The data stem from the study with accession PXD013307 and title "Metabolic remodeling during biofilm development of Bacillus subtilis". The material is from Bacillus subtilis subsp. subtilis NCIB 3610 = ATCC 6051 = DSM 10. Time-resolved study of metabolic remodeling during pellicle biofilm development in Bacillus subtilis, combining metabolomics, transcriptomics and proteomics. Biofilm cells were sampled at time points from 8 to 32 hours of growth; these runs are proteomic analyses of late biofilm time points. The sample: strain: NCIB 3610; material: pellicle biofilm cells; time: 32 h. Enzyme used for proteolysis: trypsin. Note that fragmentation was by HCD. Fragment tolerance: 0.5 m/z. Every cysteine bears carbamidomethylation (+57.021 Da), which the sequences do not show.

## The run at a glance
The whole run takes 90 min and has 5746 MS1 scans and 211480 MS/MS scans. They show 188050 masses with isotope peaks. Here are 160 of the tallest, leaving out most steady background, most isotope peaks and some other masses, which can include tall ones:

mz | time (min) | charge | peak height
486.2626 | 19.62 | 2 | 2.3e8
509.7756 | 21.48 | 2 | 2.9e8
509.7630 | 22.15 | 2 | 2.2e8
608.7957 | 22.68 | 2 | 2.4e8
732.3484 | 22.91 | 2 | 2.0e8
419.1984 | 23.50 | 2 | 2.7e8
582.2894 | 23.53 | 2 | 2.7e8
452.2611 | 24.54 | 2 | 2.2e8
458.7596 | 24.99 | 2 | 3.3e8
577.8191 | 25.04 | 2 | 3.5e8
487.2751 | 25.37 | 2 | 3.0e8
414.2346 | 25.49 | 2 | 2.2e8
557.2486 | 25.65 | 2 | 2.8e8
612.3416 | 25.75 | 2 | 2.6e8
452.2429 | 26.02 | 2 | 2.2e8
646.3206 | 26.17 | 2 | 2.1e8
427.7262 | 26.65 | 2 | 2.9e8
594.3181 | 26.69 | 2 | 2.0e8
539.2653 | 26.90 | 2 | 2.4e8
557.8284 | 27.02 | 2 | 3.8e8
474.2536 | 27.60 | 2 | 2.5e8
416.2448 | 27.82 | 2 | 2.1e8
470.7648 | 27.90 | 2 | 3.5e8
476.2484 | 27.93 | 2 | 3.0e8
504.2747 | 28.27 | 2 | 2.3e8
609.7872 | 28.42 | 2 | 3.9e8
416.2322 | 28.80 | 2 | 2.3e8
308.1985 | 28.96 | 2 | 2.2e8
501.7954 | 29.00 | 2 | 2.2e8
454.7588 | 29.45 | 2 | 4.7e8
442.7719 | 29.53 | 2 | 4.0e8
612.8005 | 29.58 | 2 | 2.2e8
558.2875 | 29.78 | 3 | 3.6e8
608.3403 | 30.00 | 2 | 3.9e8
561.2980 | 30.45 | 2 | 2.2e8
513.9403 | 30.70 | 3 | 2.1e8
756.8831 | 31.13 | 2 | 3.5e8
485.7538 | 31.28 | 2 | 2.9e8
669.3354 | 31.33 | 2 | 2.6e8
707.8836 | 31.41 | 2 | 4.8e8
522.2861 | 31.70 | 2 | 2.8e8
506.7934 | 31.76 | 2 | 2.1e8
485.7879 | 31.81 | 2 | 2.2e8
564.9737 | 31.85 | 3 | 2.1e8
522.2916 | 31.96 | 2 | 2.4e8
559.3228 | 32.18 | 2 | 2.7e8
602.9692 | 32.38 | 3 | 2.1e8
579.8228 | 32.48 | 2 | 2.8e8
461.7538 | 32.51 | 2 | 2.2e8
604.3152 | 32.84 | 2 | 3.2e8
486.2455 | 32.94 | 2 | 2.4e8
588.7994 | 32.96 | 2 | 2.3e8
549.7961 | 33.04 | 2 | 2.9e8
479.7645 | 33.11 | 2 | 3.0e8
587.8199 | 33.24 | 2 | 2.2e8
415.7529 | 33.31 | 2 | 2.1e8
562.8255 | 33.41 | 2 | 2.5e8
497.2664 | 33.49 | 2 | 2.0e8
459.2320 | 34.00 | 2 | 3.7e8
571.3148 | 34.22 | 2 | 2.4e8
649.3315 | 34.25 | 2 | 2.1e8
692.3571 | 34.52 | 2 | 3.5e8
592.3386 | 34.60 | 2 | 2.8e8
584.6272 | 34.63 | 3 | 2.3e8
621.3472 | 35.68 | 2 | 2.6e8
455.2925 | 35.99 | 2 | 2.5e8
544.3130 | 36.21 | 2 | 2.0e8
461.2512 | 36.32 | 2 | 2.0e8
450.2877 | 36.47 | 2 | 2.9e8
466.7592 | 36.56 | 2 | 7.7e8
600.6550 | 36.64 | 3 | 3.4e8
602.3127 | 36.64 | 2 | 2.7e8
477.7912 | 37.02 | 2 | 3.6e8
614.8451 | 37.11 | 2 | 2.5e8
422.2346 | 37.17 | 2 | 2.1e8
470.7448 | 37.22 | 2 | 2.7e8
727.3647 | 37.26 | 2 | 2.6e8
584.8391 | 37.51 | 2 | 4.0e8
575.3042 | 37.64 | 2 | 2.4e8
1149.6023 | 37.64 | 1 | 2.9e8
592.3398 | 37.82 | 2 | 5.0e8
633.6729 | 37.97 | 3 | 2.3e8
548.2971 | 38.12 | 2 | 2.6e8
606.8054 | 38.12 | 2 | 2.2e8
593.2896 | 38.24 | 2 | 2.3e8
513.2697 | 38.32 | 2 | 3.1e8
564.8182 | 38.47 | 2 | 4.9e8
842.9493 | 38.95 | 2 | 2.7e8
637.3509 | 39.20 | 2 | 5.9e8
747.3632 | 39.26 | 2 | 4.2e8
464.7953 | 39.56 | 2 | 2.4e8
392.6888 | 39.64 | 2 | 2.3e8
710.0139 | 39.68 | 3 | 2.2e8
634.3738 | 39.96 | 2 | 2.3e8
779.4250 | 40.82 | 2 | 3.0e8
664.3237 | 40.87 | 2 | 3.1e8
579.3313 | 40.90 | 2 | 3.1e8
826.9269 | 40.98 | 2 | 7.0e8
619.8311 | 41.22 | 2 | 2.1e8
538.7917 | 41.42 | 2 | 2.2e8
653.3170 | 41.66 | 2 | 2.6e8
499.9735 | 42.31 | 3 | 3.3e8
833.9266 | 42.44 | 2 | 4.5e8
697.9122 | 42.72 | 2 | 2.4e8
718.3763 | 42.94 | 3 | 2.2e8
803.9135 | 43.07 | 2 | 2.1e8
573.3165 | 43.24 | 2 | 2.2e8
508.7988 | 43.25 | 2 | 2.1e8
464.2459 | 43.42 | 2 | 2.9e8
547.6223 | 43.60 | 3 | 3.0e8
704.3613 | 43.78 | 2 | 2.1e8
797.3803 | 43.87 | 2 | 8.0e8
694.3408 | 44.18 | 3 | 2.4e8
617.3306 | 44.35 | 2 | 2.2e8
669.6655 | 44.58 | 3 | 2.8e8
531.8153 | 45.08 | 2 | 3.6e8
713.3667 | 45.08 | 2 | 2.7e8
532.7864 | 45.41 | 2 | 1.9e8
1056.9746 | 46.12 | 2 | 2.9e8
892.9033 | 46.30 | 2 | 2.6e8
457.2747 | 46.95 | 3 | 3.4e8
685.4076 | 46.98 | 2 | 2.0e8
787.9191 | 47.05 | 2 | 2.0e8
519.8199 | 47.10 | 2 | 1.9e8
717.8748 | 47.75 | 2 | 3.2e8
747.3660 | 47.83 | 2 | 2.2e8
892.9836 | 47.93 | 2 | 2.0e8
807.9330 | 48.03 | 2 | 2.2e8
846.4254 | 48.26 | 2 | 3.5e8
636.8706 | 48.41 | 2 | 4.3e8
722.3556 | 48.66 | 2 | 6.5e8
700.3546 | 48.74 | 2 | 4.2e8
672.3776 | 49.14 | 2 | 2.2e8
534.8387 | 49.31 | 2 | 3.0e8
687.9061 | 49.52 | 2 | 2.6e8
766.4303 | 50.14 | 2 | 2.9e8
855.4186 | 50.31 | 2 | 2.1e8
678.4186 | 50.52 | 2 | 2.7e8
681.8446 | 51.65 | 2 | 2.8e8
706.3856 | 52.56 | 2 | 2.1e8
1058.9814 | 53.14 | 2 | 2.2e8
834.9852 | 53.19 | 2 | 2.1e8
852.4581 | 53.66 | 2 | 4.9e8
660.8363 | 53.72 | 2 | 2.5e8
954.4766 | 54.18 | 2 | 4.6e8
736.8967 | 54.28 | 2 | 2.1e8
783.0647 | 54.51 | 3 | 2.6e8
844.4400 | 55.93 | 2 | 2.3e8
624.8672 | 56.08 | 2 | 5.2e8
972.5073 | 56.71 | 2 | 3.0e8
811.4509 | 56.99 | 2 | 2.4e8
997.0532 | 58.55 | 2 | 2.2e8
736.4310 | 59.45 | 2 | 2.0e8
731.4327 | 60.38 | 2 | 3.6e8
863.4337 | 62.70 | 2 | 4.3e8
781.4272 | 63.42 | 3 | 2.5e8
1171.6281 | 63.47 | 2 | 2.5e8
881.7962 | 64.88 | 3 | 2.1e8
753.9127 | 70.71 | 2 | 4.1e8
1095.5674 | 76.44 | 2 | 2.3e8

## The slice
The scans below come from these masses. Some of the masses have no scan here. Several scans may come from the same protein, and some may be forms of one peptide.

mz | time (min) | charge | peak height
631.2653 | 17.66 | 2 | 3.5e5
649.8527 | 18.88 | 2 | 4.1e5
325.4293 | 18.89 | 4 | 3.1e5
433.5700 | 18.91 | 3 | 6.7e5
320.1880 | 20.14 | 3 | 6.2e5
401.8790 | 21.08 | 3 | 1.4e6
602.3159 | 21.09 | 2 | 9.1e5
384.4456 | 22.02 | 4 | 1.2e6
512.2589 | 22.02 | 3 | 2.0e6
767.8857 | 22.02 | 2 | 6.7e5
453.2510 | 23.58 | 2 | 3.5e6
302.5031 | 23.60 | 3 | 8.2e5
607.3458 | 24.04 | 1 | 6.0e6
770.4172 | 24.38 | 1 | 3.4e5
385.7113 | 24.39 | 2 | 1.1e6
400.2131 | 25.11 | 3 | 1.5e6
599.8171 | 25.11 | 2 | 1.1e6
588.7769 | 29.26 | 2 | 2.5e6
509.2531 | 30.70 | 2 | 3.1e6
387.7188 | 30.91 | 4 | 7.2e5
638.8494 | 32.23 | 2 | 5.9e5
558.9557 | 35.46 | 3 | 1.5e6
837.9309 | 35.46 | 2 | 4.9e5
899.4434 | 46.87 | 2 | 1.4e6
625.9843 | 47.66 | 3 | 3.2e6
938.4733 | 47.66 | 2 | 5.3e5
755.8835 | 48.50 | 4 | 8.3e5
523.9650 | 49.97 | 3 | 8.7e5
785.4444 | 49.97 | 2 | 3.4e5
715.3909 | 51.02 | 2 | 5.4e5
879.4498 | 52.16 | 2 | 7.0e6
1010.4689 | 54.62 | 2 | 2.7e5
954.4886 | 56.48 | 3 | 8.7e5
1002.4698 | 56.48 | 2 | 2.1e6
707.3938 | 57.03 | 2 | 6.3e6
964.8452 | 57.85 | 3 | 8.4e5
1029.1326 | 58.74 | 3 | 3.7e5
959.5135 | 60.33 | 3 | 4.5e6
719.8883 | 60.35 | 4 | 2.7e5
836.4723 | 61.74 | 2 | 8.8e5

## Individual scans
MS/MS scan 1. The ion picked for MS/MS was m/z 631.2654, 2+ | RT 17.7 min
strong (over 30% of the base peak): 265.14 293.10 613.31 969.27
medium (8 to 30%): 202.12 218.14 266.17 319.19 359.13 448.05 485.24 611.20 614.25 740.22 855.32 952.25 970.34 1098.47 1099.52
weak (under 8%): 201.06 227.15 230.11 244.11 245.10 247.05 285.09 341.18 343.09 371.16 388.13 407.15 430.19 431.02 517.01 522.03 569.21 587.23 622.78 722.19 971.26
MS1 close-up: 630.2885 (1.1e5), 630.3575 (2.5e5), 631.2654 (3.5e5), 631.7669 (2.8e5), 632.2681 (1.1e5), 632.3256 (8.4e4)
Proposed peptides:
1) YENDEYETAK - 99%
From: Stage 0 sporulation protein YaaT (yaaT, P37541)
Peaks accounted for: y2-NH3 (201.06) | y2 (218.14) | a2 (265.14) | b2 (293.10) | y3 (319.19) | b3 (407.15) | y4-H2O (430.19) | y4-NH3 (431.02) | y4 (448.05) | y8 2+ (485.24) | b4 (522.03) | y5 (611.20) | y6-H2O (722.19) | y6 (740.22) | y7 (855.32) | y8-NH3 (952.25) | y8 (969.27) | y8 iso1 (970.34) | y9 (1098.47) | y9 iso1 (1099.52)

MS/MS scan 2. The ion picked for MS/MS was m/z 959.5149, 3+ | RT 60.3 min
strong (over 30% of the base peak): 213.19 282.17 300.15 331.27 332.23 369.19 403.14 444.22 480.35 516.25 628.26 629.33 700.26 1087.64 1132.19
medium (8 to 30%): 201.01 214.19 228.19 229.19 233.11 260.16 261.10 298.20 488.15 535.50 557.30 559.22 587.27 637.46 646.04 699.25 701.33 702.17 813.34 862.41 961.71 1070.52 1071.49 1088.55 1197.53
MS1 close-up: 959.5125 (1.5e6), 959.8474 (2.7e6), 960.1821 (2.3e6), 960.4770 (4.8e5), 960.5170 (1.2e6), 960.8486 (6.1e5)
Proposed peptides:
1) IVSSPMGGSFGGKDELNIQPYAALLALK - 90%
From: Probable xanthine dehydrogenase subunit D (pucD, O32144)
Peaks accounted for: b2 (213.19) | y2 (260.16) | b3-H2O (282.17) | b3 (300.15) | y3 (331.27) | b4-H2O (369.19) | y4 (444.22) | y9 2+ (480.35) | y5 (557.30) | a6 (587.27) | y6 (628.26) | y7 (699.25) | y8 (862.41) | y10-NH3 (1070.52) | y10-NH3 iso1 (1071.49) | y10 (1087.64) | y10 iso1 (1088.55) | y23 2+ (1197.53)

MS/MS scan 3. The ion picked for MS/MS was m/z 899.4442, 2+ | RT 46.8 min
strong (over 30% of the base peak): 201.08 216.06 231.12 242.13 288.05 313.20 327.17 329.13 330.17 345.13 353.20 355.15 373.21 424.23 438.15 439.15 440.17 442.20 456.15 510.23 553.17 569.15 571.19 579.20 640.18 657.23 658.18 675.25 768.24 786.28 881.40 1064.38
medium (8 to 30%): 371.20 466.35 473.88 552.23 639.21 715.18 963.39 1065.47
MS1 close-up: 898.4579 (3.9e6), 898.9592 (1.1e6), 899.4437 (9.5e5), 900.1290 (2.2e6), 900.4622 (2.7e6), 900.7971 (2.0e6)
Proposed peptides:
1) TEGISVFTNNGVAGEFR - 90%
From: Probable xanthine dehydrogenase subunit D (pucD, O32144)
Peaks accounted for: b2 (231.12) | b3 (288.05) | b6-H2O (569.15) | y5 (579.20) | y9 (963.39) | y10 (1064.38) | y10 iso1 (1065.47)

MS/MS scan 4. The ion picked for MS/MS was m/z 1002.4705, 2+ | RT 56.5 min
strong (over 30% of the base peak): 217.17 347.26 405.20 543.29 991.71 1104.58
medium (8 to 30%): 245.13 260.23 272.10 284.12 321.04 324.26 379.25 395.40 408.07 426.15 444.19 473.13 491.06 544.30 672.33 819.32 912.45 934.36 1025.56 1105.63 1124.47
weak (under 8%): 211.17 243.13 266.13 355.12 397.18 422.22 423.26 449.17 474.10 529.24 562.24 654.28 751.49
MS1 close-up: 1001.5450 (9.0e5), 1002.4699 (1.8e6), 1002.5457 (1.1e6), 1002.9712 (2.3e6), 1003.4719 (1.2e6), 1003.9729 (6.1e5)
Proposed peptides:
1) MLCCSTFLGDFEPVSIK - 99%
From: Stage 0 sporulation protein YaaT (yaaT, P37541)
Peaks accounted for: a2 (217.17) | y2-NH3 (243.13) | b2 (245.13) | y2 (260.23) | y3 (347.26) | b3 (405.20) | y5 (543.29) | y5 iso1 (544.30) | y6-H2O (654.28) | y6 (672.33) | y7 (819.32) | y8 (934.36) | y9 (991.71) | y10 (1104.58) | y10 iso1 (1105.63)

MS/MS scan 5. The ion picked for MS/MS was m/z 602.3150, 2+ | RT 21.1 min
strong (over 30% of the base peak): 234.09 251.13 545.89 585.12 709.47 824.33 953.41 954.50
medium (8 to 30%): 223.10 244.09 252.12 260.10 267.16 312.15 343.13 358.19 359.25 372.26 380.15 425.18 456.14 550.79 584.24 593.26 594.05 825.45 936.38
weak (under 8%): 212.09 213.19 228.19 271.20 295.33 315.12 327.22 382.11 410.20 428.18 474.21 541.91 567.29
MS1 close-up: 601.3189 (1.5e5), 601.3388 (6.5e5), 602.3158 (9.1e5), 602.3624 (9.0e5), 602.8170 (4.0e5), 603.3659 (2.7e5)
Proposed peptides:
1) LHEDGNILHR - 99%
From: Probable xanthine dehydrogenase subunit D (pucD, O32144)
Peaks accounted for: a2 (223.10) | b2 (251.13) | y2 (312.15) | b3 (380.15) | y3 (425.18) | y9 2+ (545.89) | parent-H2O 2+ (593.26) | y6 (709.47) | y7 (824.33) | y7 iso1 (825.45) | y8-NH3 (936.38) | y8 (953.41) | y8 iso1 (954.50)

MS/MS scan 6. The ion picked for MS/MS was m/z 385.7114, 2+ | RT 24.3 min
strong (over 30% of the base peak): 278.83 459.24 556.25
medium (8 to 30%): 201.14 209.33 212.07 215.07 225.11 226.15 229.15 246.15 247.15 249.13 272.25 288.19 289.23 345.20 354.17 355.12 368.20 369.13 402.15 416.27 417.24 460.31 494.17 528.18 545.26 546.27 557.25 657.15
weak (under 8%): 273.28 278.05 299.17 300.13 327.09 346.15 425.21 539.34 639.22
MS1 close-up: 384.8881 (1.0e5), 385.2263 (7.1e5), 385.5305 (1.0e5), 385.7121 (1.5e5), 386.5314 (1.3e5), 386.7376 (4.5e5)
Proposed peptides:
1) DVPGLNR - 95%
From: Probable xanthine dehydrogenase subunit D (pucD, O32144)
Peaks accounted for: b2 (215.07) | y5 2+ (278.83) | b4 (369.13) | y3 (402.15) | y4 (459.24) | y4 iso1 (460.31) | y5-NH3 (539.34) | y5 (556.25) | y5 iso1 (557.25)

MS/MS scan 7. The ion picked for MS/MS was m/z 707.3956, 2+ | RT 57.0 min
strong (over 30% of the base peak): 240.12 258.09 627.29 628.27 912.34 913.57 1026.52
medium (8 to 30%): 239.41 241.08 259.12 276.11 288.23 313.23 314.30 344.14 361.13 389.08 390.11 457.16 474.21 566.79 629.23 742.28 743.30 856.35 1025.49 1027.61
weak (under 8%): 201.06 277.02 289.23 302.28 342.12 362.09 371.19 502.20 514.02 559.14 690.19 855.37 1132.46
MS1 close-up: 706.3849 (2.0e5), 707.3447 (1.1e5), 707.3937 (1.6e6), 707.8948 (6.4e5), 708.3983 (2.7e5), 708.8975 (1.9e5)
Proposed peptides:
1) LSGMLGIDPLELR - 99%
From: Probable xanthine dehydrogenase subunit D (pucD, O32144)
Peaks accounted for: b2 (201.06) | b3-H2O (240.12) | b3 (258.09) | y2 (288.23) | a4 (361.13) | b4-H2O (371.19) | b4 (389.08) | y8 2+ (457.16) | a5 (474.21) | b5 (502.20) | b6 (559.14) | y5 (627.29) | y6 (742.28) | y7 (855.37) | a9 (856.35) | y8 (912.34) | y9 (1025.49)

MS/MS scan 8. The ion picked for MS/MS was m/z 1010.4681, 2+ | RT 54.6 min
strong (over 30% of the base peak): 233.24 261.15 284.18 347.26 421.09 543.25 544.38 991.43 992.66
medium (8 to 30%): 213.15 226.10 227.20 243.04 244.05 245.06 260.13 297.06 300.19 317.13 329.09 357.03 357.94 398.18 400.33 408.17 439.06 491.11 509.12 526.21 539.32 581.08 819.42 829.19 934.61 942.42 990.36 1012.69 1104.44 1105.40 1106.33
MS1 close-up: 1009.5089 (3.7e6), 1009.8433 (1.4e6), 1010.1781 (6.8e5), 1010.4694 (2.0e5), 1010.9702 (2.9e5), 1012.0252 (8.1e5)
Compared with scan 4, this peptide measures about 16.00 Da heavier. The peaks in common include scan 4's y2, y3, y5, y7, y9 and y10. Moved by the same mass: that scan's b2 to 261.15, b3 to 421.09.
Proposed peptides:
1) M[Oxidation]LCCSTFLGDFEPVSIK - 99%
From: Stage 0 sporulation protein YaaT (yaaT, P37541)
Peaks accounted for: a2 (233.24) | b2-H2O (243.04) | b2-NH3 (244.05) | y2 (260.13) | b2 (261.15) | y3-H2O (329.09) | y3 (347.26) | b3 (421.09) | y5-NH3 (526.21) | y5 (543.25) | b4 (581.08) | y7 (819.42) | y9 (991.43) | y10 (1104.44)

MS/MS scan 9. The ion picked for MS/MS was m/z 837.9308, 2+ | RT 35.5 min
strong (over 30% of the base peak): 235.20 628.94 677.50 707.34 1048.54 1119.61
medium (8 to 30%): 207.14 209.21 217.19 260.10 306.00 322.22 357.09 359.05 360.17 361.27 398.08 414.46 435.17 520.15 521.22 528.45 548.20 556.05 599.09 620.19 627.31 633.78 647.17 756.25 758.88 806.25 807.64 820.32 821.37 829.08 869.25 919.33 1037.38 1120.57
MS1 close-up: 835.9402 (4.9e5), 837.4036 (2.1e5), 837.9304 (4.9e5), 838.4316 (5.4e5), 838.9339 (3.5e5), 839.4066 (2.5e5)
Proposed peptides:
1) SAYPHAEIVSVCTIK - 99%
From: Probable xanthine dehydrogenase subunit D (pucD, O32144)
Peaks accounted for: y2 (260.10) | b3 (322.22) | y3 (361.27) | b8 2+ (435.17) | y4 (521.22) | b5 (556.05) | a6 (599.09) | y5 (620.19) | b6 (627.31) | y11 2+ (628.94) | y12 2+ (677.50) | y6 (707.34) | b7 (756.25) | y13 2+ (758.88) | y7 (806.25) | parent-H2O 2+ (829.08) | b8 (869.25) | y8 (919.33) | b10-H2O (1037.38) | y9 (1048.54) | y10 (1119.61) | y10 iso1 (1120.57)

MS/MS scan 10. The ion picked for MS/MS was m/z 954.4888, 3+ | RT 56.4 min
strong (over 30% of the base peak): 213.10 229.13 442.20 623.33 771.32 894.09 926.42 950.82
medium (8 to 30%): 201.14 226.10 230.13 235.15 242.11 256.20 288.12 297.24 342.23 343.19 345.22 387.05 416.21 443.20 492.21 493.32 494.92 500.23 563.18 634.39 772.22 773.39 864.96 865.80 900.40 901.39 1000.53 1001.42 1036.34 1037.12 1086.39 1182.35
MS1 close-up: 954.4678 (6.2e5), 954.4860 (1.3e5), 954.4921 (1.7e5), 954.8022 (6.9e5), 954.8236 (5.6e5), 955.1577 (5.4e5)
Proposed peptides:
1) IVADTGAYATLGPAVLDFSVEHAAGPYR - 90%
From: Probable xanthine dehydrogenase subunit D (pucD, O32144)
Peaks accounted for: b2 (213.10) | a3 (256.20) | y4 (492.21) | b5 (500.23) | y5 (563.18) | y6 (634.39) | y7 (771.32) | y16 2+ (864.96) | y8 (900.40) | y19 2+ (1000.53) | y20 2+ (1036.34) | y10 (1086.39)

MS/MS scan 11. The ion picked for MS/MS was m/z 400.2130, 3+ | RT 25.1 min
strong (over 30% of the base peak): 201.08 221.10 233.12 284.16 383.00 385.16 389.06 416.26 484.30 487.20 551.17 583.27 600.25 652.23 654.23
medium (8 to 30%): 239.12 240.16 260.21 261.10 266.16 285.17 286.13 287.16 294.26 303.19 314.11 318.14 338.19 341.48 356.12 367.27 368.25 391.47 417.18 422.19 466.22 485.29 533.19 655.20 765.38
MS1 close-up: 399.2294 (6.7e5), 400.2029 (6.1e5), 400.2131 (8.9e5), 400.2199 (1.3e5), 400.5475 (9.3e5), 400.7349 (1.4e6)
Proposed peptides:
1) MEGVQAVVTHK - 99%
From: Probable xanthine dehydrogenase subunit D (pucD, O32144)
Peaks accounted for: a2 (233.12) | b2 (261.10) | y2-H2O (266.16) | y2 (284.16) | b3 (318.14) | y3 (385.16) | y4 (484.30) | y4 iso1 (485.29) | y5 (583.27) | y7-NH3 (765.38)

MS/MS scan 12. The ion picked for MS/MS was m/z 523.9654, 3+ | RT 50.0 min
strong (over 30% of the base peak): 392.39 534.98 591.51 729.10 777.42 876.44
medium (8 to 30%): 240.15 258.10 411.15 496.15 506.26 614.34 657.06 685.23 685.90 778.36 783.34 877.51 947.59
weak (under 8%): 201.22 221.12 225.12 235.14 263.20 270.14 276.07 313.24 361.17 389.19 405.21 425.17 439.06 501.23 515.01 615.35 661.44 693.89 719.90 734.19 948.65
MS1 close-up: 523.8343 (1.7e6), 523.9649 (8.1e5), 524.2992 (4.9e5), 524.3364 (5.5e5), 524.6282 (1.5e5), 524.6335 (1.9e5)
Against scan 7, the neutral mass is about 156.10 Da heavier. Shared peaks include scan 7's b2, b3 and b4. Shifted by that mass, divided by the ion's charge: scan 7's y5 to 783.34 (y6 here), y8 2+ to 534.98 (y9 2+ here).
Proposed peptides:
1) LSGMLGIDPLELRR - 99%
From: Probable xanthine dehydrogenase subunit D (pucD, O32144)
Peaks accounted for: b2 (201.22) | b3-H2O (240.15) | b3 (258.10) | y2-H2O (313.24) | a4 (361.17) | b4 (389.19) | y6 2+ (392.39) | y8 2+ (506.26) | y9 2+ (534.98) | y10 2+ (591.51) | y11 2+ (657.06) | y12 2+ (685.23) | y13-H2O 2+ (719.90) | y13 2+ (729.10) | y6 (783.34)

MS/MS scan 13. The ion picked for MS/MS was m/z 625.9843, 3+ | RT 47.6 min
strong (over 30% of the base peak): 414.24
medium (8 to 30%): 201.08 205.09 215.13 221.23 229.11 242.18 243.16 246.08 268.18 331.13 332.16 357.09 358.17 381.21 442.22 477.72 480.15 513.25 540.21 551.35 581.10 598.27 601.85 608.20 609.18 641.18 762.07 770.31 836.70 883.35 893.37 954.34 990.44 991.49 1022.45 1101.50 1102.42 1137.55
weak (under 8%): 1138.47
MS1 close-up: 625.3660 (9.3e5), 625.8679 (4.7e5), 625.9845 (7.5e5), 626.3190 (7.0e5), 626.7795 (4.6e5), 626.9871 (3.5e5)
Proposed peptides:
1) GFGGNQITFALETHLDR - 99%
From: Probable xanthine dehydrogenase subunit D (pucD, O32144)
Peaks accounted for: b2 (205.09) | y7 2+ (442.22) | y8 2+ (477.72) | y4 (540.21) | y9 2+ (551.35) | y10 2+ (601.85) | y5 (641.18) | y6 (770.31) | y15 2+ (836.70) | y7 (883.35) | y8 (954.34) | y9 (1101.50) | y9 iso1 (1102.42)

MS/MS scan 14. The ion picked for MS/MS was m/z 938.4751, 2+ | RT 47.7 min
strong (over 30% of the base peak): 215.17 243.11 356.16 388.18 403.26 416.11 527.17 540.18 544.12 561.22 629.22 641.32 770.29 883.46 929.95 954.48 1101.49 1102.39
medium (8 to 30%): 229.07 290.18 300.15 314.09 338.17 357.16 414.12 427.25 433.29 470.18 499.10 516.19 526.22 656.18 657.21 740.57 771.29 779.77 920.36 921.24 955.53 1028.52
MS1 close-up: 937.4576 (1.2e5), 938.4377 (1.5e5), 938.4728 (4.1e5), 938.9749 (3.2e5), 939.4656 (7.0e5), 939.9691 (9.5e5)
The same neutral mass as scan 13, in a different charge state and at about the same time. Shared peaks include that scan's y4, y5, y6, y7, y8 and y9.
Proposed peptides:
1) GFGGNQITFALETHLDR - 99%
From: Probable xanthine dehydrogenase subunit D (pucD, O32144)
Peaks accounted for: y2 (290.18) | y3 (403.26) | b5-NH3 (416.11) | b5 (433.29) | y4 (540.18) | b6-NH3 (544.12) | b6 (561.22) | y5 (641.32) | b7-H2O (656.18) | b7-NH3 (657.21) | y6 (770.29) | y6 iso1 (771.29) | y7 (883.46) | y8 (954.48) | y8 iso1 (955.53) | y9 (1101.49) | y9 iso1 (1102.39)

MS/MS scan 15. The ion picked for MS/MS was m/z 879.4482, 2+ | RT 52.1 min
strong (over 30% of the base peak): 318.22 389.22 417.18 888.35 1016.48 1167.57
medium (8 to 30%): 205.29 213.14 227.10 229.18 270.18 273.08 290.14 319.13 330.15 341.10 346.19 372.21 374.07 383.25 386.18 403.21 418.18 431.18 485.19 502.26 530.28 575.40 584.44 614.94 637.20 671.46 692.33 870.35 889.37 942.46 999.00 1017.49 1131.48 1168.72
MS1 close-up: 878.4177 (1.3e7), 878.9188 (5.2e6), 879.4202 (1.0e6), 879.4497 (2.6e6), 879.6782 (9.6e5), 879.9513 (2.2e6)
Proposed peptides:
1) FGIVIPDQPVLCEDR - 99%
From: Probable xanthine dehydrogenase subunit D (pucD, O32144)
Peaks accounted for: y2-NH3 (273.08) | y2 or a3 (290.14) | b3 (318.22) | a4 (389.22) | b4 (417.18) | b4 iso1 (418.18) | a5 (502.26) | b5 (530.28) | y10 2+ (614.94) | y11 2+ (671.46) | y5 (692.33) | y7 (888.35) | y7 iso1 (889.37) | y8 (1016.48) | y8 iso1 (1017.49) | y9 (1131.48)

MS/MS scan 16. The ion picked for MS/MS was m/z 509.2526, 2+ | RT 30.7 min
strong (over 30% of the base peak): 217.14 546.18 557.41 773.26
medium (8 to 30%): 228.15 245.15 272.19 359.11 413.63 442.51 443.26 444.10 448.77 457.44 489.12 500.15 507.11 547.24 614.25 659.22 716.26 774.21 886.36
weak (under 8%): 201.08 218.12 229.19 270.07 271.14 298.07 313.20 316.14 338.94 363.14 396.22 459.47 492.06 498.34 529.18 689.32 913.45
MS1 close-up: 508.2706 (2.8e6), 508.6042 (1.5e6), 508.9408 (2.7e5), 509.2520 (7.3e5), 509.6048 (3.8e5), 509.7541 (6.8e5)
Proposed peptides:
1) MLGGIGPCGR - 99%
From: Stage 0 sporulation protein YaaT (yaaT, P37541)
Peaks accounted for: a2 (217.14) | b2 (245.15) | b4 (359.11) | y9 2+ or a5 (444.10) | y4 (489.12) | parent-H2O 2+ (500.15) | y5 (546.18) | y5 iso1 (547.24) | y6 (659.22) | y7 (716.26) | y8 (773.26) | y8 iso1 (774.21) | y9 (886.36)

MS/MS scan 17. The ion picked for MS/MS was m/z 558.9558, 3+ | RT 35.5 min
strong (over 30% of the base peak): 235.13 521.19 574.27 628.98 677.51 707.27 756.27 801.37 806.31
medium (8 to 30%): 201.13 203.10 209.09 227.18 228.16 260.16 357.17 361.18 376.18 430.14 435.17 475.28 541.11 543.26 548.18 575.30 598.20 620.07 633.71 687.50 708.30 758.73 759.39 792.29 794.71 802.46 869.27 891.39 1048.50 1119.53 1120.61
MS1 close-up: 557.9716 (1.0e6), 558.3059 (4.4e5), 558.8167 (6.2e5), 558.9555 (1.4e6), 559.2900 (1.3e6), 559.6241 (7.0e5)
The same neutral mass as scan 9, in a different charge state and at about the same time. Recurring here: scan 9's y3, y4, y6, y7, y9, y10, y11 2+ and y12 2+.
Proposed peptides:
1) SAYPHAEIVSVCTIK - 99%
From: Probable xanthine dehydrogenase subunit D (pucD, O32144)
Peaks accounted for: y2 (260.16) | y3 (361.18) | b8 2+ (435.17) | y4 (521.19) | y11 2+ (628.98) | y12 2+ (677.51) | y6 (707.27) | b7 (756.27) | y13 2+ (759.39) | y14 2+ (794.71) | y7 (806.31) | b8 (869.27) | y9 (1048.50) | y10 (1119.53) | y10 iso1 (1120.61)

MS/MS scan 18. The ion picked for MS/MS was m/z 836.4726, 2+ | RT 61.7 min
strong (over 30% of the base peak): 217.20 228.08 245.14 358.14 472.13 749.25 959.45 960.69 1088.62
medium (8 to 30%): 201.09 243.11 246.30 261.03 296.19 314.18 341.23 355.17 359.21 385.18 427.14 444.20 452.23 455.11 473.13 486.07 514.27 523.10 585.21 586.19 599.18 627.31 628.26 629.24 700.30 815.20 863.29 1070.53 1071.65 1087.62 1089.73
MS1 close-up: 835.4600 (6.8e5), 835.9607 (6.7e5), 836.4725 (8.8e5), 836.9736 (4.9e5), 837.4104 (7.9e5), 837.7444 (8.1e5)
Proposed peptides:
1) DELNIQPYAALLALK - 99%
From: Probable xanthine dehydrogenase subunit D (pucD, O32144)
Peaks accounted for: a2 (217.20) | y2-NH3 (243.11) | b2 (245.14) | y3-NH3 (314.18) | b3 (358.14) | y4-NH3 (427.14) | y4 (444.20) | b4-NH3 (455.11) | b4 (472.13) | b4 iso1 (473.13) | b5 (585.21) | b5 iso1 (586.19) | y9 (959.45) | y10-NH3 (1070.53) | y10 (1087.62)

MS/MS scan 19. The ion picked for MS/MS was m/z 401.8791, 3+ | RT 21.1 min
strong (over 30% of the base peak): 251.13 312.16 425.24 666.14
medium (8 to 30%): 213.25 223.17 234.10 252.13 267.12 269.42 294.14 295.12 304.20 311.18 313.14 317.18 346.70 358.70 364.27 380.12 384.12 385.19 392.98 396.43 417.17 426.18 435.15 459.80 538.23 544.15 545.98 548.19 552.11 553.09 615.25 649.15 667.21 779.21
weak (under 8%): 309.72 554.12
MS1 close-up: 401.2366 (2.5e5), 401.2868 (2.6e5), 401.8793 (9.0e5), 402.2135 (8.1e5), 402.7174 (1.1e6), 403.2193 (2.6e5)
Same neutral mass as scan 5, at another charge and at about the same time. The peaks in common include that scan's b2, b3, y2, y3 and y9 2+.
Proposed peptides:
1) LHEDGNILHR - 99%
From: Probable xanthine dehydrogenase subunit D (pucD, O32144)
Peaks accounted for: y3 2+ (213.25) | a2 (223.17) | b2 (251.13) | y2-H2O (294.14) | y2-NH3 (295.12) | y2 (312.16) | b3 (380.12) | y3 (425.24) | y3 iso1 (426.18) | y4 (538.23) | y9 2+ (545.98) | b5 (552.11) | b6 (666.14) | b6 iso1 (667.21) | b7 (779.21)

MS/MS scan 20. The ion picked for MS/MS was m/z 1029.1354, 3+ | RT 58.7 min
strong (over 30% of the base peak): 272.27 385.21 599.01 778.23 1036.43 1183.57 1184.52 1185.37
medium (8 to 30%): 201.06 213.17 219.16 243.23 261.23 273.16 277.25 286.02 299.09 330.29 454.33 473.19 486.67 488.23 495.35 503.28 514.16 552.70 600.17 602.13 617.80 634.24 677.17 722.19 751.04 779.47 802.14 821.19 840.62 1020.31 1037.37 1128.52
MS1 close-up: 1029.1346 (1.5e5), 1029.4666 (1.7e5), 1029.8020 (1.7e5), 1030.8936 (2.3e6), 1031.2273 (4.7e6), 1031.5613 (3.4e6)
Proposed peptides:
1) AFFSNGDVEEGFQASDTVFEETYELPR with an M+1 precursor - 80%
2) AFFSN[Deamidated]GDVEEGFQASDTVFEETYELPR - 10%
From: Probable xanthine dehydrogenase subunit D (pucD, O32144)
Peaks accounted for (first sequence): b2-H2O (201.06) | b2 (219.16) | y2 (272.27) | y3 (385.21) | y7 2+ (454.33) | y4 (514.16) | y5 (677.17) | b7-NH3 (722.19) | y6 (778.23) | y8 (1036.43) | y8 iso1 (1037.37) | y9 (1183.57) | y9 iso1 (1184.52)

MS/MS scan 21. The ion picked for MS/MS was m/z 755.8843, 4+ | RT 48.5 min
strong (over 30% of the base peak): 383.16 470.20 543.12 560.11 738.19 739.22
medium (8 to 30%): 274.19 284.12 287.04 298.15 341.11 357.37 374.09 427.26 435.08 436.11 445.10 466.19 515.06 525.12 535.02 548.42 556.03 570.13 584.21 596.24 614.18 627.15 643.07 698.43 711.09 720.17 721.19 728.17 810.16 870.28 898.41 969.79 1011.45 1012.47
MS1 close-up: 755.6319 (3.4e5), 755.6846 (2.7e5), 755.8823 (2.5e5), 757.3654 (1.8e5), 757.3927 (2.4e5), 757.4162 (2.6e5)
Proposed peptides:
1) VADDRDLLIVEENKQEALSAFDICQK with an M+1 precursor - 85%
2) other - 15%
From: Stage 0 sporulation protein YaaT (yaaT, P37541)
Peaks accounted for: b4-H2O (383.16) | y3 (435.08) | y4 (548.42) | b10 2+ (556.03) | y6 (810.16) | b15 2+ (870.28) | b8 (898.41) | b9 (1011.45)

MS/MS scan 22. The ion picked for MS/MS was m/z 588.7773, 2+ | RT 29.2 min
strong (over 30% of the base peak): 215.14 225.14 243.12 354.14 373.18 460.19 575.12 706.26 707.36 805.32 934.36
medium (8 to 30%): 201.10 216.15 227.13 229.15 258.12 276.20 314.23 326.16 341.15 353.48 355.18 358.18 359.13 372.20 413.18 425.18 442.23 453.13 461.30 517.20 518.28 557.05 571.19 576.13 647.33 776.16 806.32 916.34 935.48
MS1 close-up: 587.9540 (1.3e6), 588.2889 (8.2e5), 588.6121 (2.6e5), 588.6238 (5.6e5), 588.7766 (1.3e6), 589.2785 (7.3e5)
Proposed peptides:
1) ELEVMDSPEK - 99%
From: Probable xanthine dehydrogenase subunit D (pucD, O32144)
Peaks accounted for: a2 (215.14) | b2-H2O (225.14) | b2 (243.12) | y2-H2O (258.12) | y2 (276.20) | b3-H2O or y6 2+ (354.14) | b3 (372.20) | y3 (373.18) | y4-H2O (442.23) | b4-H2O (453.13) | y4 (460.19) | y4 iso1 (461.30) | y5 (575.12) | y5 iso1 (576.13) | y6 (706.26) | y6 iso1 (707.36) | y7 (805.32) | y7 iso1 (806.32) | y8-H2O (916.34) | y8 (934.36) | y8 iso1 (935.48)

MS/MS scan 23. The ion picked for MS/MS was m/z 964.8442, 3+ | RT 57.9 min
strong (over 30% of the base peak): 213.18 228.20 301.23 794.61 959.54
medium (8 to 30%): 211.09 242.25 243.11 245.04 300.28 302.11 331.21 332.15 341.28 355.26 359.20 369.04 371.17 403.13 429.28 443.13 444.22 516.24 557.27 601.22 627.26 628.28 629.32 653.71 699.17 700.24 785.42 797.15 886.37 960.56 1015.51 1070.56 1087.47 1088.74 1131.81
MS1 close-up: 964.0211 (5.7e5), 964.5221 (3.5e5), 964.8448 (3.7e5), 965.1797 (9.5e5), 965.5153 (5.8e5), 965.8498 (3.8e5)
Compared with scan 2, the neutral mass is about 15.99 Da heavier. Shared peaks include scan 2's b2, b3, y3, y4, y5, y6 and y10.
Proposed peptides:
1) IVSSPM[Oxidation]GGSFGGKDELNIQPYAALLALK - 90%
From: Probable xanthine dehydrogenase subunit D (pucD, O32144)
Peaks accounted for: b2 (213.18) | b3 (300.28) | y3 (331.21) | a4 (359.20) | y4 (444.22) | y5 (557.27) | y6 (628.28) | y9 (959.54) | y9 iso1 (960.56) | y10-NH3 (1070.56) | y10 (1087.47) | y22 2+ (1131.81)

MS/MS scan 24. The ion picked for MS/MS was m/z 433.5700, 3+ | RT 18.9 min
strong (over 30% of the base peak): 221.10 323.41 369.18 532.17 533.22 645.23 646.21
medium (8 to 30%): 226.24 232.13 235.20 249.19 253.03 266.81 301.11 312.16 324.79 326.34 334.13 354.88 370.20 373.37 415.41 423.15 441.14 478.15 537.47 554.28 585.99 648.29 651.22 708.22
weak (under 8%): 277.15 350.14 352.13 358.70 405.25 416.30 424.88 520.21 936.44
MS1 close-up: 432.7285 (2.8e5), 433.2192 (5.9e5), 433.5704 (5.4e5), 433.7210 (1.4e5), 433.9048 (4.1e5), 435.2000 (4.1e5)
Proposed peptides:
1) KPHDLGPLEHR - 99%
From: Probable xanthine dehydrogenase subunit D (pucD, O32144)
Peaks accounted for: y3 2+ (221.10) | b2 (226.24) | b7 3+ (249.19) | y2 (312.16) | b6 2+ (324.79) | y5 2+ (326.34) | y6 2+ (354.88) | y9 3+ (358.70) | b7 2+ (373.37) | y3-H2O (423.15) | y3 (441.14) | b4 (478.15) | y9 2+ (537.47) | y4 (554.28) | y10 2+ (585.99) | b6 (648.29) | y5 (651.22) | y6 (708.22) | y8 (936.44)

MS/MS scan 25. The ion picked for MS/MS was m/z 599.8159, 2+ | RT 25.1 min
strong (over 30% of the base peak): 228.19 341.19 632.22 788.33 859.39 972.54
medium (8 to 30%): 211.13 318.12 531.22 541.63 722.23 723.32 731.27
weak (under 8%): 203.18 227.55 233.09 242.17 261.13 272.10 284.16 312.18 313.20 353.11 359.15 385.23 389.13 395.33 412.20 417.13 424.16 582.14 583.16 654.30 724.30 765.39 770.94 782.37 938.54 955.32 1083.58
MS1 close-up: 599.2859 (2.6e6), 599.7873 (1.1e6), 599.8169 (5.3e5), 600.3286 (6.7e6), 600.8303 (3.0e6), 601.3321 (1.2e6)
Same neutral mass as scan 11, in a different charge state and at about the same time. Recurring here: scan 11's b2, b3, y2 and y3.
Proposed peptides:
1) MEGVQAVVTHK - 90%
From: Probable xanthine dehydrogenase subunit D (pucD, O32144)
Peaks accounted for: a2 (233.09) | b2 (261.13) | y2 (284.16) | b3 (318.12) | y3 (385.23) | a4 (389.13) | b4 (417.13) | y6 (654.30) | y7-NH3 (765.39) | y7 (782.37) | y9 (938.54)

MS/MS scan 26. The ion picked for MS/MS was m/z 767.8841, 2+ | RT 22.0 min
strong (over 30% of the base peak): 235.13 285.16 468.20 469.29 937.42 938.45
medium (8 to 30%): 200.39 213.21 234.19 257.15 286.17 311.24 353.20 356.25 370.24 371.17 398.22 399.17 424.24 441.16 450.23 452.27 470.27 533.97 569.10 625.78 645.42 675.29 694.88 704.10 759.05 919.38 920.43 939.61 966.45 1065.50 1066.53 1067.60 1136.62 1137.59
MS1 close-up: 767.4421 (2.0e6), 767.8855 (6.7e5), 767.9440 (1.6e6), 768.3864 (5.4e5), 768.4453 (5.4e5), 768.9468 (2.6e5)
Proposed peptides:
1) TGADHSGNLLAHDVK - 90%
From: Probable xanthine dehydrogenase subunit D (pucD, O32144)
Peaks accounted for: y7 2+ (398.22) | b6 or y5 (569.10) | b13 2+ (645.42) | b14 2+ (694.88) | parent-H2O 2+ (759.05) | y9 or b10 (966.45)

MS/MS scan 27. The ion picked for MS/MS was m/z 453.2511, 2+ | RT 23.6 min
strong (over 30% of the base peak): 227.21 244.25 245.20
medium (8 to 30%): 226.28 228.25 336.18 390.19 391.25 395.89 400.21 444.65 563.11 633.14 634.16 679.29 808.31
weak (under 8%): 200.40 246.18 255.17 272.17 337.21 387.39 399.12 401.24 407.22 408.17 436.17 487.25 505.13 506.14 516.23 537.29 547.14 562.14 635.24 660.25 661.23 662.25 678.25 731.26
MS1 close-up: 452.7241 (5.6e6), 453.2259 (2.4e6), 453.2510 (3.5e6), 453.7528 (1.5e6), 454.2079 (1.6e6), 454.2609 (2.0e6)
Proposed peptides:
1) DRFQLAR - 95%
From: Probable xanthine dehydrogenase subunit D (pucD, O32144)
Peaks accounted for: a2 or y4 2+ (244.25) | b2-NH3 (255.17) | b2 (272.17) | y6 2+ (395.89) | y4 (487.25) | b4 (547.14) | y5 (634.16) | y5 iso1 (635.24) | b5 (660.25) | b6 (731.26)

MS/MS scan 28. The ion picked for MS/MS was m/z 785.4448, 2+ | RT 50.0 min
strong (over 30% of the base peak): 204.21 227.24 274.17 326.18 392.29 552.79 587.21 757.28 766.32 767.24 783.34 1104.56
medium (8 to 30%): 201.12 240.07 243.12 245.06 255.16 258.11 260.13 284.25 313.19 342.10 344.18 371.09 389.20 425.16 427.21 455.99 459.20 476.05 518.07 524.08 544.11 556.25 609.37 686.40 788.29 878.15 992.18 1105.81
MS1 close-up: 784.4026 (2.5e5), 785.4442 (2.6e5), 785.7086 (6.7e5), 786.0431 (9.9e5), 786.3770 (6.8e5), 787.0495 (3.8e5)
Same neutral mass as scan 12, at another charge and at about the same time. The peaks in common include scan 12's b2, b3, b4 and y6.
Proposed peptides:
1) LSGMLGIDPLELRR - 90%
From: Probable xanthine dehydrogenase subunit D (pucD, O32144)
Peaks accounted for: b2 (201.12) | b3-H2O (240.07) | b3 (258.11) | y2-H2O (313.19) | b4-H2O (371.09) | b4 (389.20) | y3-NH3 (427.21) | y4-NH3 (556.25) | y5 (686.40) | y6 (783.34)

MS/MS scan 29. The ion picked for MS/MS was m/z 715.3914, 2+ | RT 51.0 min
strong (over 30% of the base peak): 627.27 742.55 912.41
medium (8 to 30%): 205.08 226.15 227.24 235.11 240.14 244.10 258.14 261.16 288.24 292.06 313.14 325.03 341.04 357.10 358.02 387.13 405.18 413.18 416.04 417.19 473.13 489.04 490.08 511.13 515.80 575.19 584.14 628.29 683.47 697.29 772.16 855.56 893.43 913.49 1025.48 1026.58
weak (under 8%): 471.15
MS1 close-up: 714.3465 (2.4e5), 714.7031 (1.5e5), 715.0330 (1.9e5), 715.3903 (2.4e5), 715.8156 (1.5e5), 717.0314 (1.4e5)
Relative to scan 7, the neutral mass is about 15.99 Da heavier. Recurring here: scan 7's b3, y2, y5, y6, y7, y8 and y9. Moved by the same mass: scan 7's b4 to 405.18, b6 to 575.19.
Proposed peptides:
1) LSGM[Oxidation]LGIDPLELR - 99%
From: Probable xanthine dehydrogenase subunit D (pucD, O32144)
Peaks accounted for: b3-H2O (240.14) | b3 (258.14) | y2 (288.24) | b4-H2O (387.13) | b4 (405.18) | y3 (417.19) | b6 (575.19) | y5 (627.27) | y5 iso1 (628.29) | y6 (742.55) | y7 (855.56) | y8 (912.41) | y8 iso1 (913.49) | y9 (1025.48) | y9 iso1 (1026.58)

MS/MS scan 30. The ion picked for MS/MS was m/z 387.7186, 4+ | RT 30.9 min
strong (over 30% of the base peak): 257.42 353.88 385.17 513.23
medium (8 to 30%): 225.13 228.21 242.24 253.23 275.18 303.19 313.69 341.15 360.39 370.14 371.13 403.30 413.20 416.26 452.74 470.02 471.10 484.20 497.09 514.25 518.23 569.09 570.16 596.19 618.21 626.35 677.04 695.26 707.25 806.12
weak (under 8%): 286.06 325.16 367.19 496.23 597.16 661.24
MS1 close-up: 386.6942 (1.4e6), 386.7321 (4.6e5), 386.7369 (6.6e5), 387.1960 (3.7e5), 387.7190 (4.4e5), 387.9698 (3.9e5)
Proposed peptides:
1) QVDEHDVVLPLRK - 99%
From: Stage 0 sporulation protein YaaT (yaaT, P37541)
Peaks accounted for: b2 (228.21) | y4 2+ (257.42) | y2-NH3 (286.06) | y2 (303.19) | b3-H2O (325.16) | b6-H2O 2+ or y9-H2O 3+ (353.88) | y7 2+ (413.20) | y3 (416.26) | b8-H2O 2+ (452.74) | y4-NH3 (496.23) | y4 (513.23) | y4 iso1 (514.25) | b9 2+ (518.23) | y5 (626.35) | y11 2+ (661.24)

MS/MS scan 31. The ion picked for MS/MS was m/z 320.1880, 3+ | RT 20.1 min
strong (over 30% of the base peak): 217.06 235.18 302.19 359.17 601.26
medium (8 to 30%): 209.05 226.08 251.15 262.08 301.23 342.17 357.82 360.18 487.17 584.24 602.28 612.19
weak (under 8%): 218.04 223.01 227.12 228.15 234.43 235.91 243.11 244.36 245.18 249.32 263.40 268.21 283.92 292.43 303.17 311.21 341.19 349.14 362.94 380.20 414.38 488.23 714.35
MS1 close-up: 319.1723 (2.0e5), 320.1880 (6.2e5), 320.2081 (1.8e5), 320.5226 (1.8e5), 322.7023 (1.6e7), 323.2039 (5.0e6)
Proposed peptides:
1) MIINKPSR - 99%
From: Probable xanthine dehydrogenase subunit D (pucD, O32144)
Peaks accounted for: a2 (217.06) | y4-H2O 2+ (235.18) | y2 (262.08) | y5 2+ (301.23) | y3-NH3 (342.17) | y6 2+ (357.82) | y3 (359.17) | y3 iso1 (360.18) | y7 2+ (414.38) | y4 (487.17) | y4 iso1 (488.23) | y5-NH3 (584.24) | y5 (601.26) | y5 iso1 (602.28) | y6 (714.35)

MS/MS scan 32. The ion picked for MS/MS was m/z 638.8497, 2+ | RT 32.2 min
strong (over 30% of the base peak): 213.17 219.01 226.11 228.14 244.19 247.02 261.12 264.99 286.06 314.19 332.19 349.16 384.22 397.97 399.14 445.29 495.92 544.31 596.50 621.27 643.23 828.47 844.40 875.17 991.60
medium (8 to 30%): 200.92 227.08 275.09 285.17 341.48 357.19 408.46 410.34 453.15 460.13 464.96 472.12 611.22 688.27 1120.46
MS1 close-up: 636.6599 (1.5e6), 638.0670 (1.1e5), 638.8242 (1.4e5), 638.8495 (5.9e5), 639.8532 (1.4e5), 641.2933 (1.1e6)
Proposed peptides:
1) GVEYGQVVIANK - 99%
From: Stage 0 sporulation protein YaaT (yaaT, P37541)
Peaks accounted for: y2 (261.12) | b3 (286.06) | y3-H2O (314.19) | y3 (332.19) | y4 (445.29) | y5 (544.31) | y6 (643.23) | y8 (828.47) | y9 (991.60) | y10 (1120.46)

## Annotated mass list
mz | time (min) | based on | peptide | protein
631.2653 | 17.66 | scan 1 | YENDEYETAK | yaaT
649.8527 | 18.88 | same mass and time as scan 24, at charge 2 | KPHDLGPLEHR | pucD
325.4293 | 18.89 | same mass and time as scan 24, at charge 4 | KPHDLGPLEHR | pucD
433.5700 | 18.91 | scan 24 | KPHDLGPLEHR | pucD
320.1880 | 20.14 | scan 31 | MIINKPSR | pucD
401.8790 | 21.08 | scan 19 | LHEDGNILHR | pucD
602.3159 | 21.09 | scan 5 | LHEDGNILHR | pucD
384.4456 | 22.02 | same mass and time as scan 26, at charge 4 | TGADHSGNLLAHDVK | pucD
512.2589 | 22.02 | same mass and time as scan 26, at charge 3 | TGADHSGNLLAHDVK | pucD
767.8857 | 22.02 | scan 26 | TGADHSGNLLAHDVK | pucD
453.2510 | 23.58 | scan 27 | DRFQLAR | pucD
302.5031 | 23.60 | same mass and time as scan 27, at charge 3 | DRFQLAR | pucD
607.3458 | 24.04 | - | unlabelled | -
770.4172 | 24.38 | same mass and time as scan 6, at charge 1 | DVPGLNR | pucD
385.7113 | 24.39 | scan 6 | DVPGLNR | pucD
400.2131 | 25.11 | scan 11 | MEGVQAVVTHK | pucD
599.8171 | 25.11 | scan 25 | MEGVQAVVTHK | pucD
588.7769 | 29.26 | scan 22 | ELEVMDSPEK | pucD
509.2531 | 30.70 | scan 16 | MLGGIGPCGR | yaaT
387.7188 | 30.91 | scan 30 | QVDEHDVVLPLRK | yaaT
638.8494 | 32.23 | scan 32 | GVEYGQVVIANK | yaaT
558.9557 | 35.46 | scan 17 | SAYPHAEIVSVCTIK | pucD
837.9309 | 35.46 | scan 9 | SAYPHAEIVSVCTIK | pucD
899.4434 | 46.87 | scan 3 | TEGISVFTNNGVAGEFR | pucD
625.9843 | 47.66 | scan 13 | GFGGNQITFALETHLDR | pucD
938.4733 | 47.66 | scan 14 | GFGGNQITFALETHLDR | pucD
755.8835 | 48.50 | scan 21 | VADDRDLLIVEENKQEALSAFDICQK with an M+1 precursor | yaaT
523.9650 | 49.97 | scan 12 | LSGMLGIDPLELRR | pucD
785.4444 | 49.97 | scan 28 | LSGMLGIDPLELRR | pucD
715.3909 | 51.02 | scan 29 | LSGM[Oxidation]LGIDPLELR | pucD
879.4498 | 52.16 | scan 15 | FGIVIPDQPVLCEDR | pucD
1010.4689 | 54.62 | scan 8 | M[Oxidation]LCCSTFLGDFEPVSIK | yaaT
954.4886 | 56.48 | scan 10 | IVADTGAYATLGPAVLDFSVEHAAGPYR | pucD
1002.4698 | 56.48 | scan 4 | MLCCSTFLGDFEPVSIK | yaaT
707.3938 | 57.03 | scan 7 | LSGMLGIDPLELR | pucD
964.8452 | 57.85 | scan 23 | IVSSPM[Oxidation]GGSFGGKDELNIQPYAALLALK | pucD
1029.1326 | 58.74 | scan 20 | AFFSNGDVEEGFQASDTVFEETYELPR with an M+1 precursor (uncertain) | pucD
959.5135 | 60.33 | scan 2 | IVSSPMGGSFGGKDELNIQPYAALLALK | pucD
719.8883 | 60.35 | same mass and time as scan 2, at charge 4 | IVSSPMGGSFGGKDELNIQPYAALLALK | pucD
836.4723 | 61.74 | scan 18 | DELNIQPYAALLALK | pucD

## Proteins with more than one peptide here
- Scans 1, 4, 8, 16, 21, 30 and 32: 6 peptides of Stage 0 sporulation protein YaaT (yaaT, P37541). These scans cover residues 38-62, 66-91, 154-180 and 207-216 of its 275 residues.
- Scans 2, 3, 5, 6, 7, 9, 10, 11, 12, 13, 14, 15, 17, 18, 19, 20, 22, 23, 24, 25, 26, 27, 28, 29 and 31: 18 peptides of Probable xanthine dehydrogenase subunit D (pucD, O32144). These scans cover residues 1-8, 40-54, 58-90, 122-131, 140-176, 209-215, 226-253, 283-325, 331-378 and 383-393 of its 745 residues.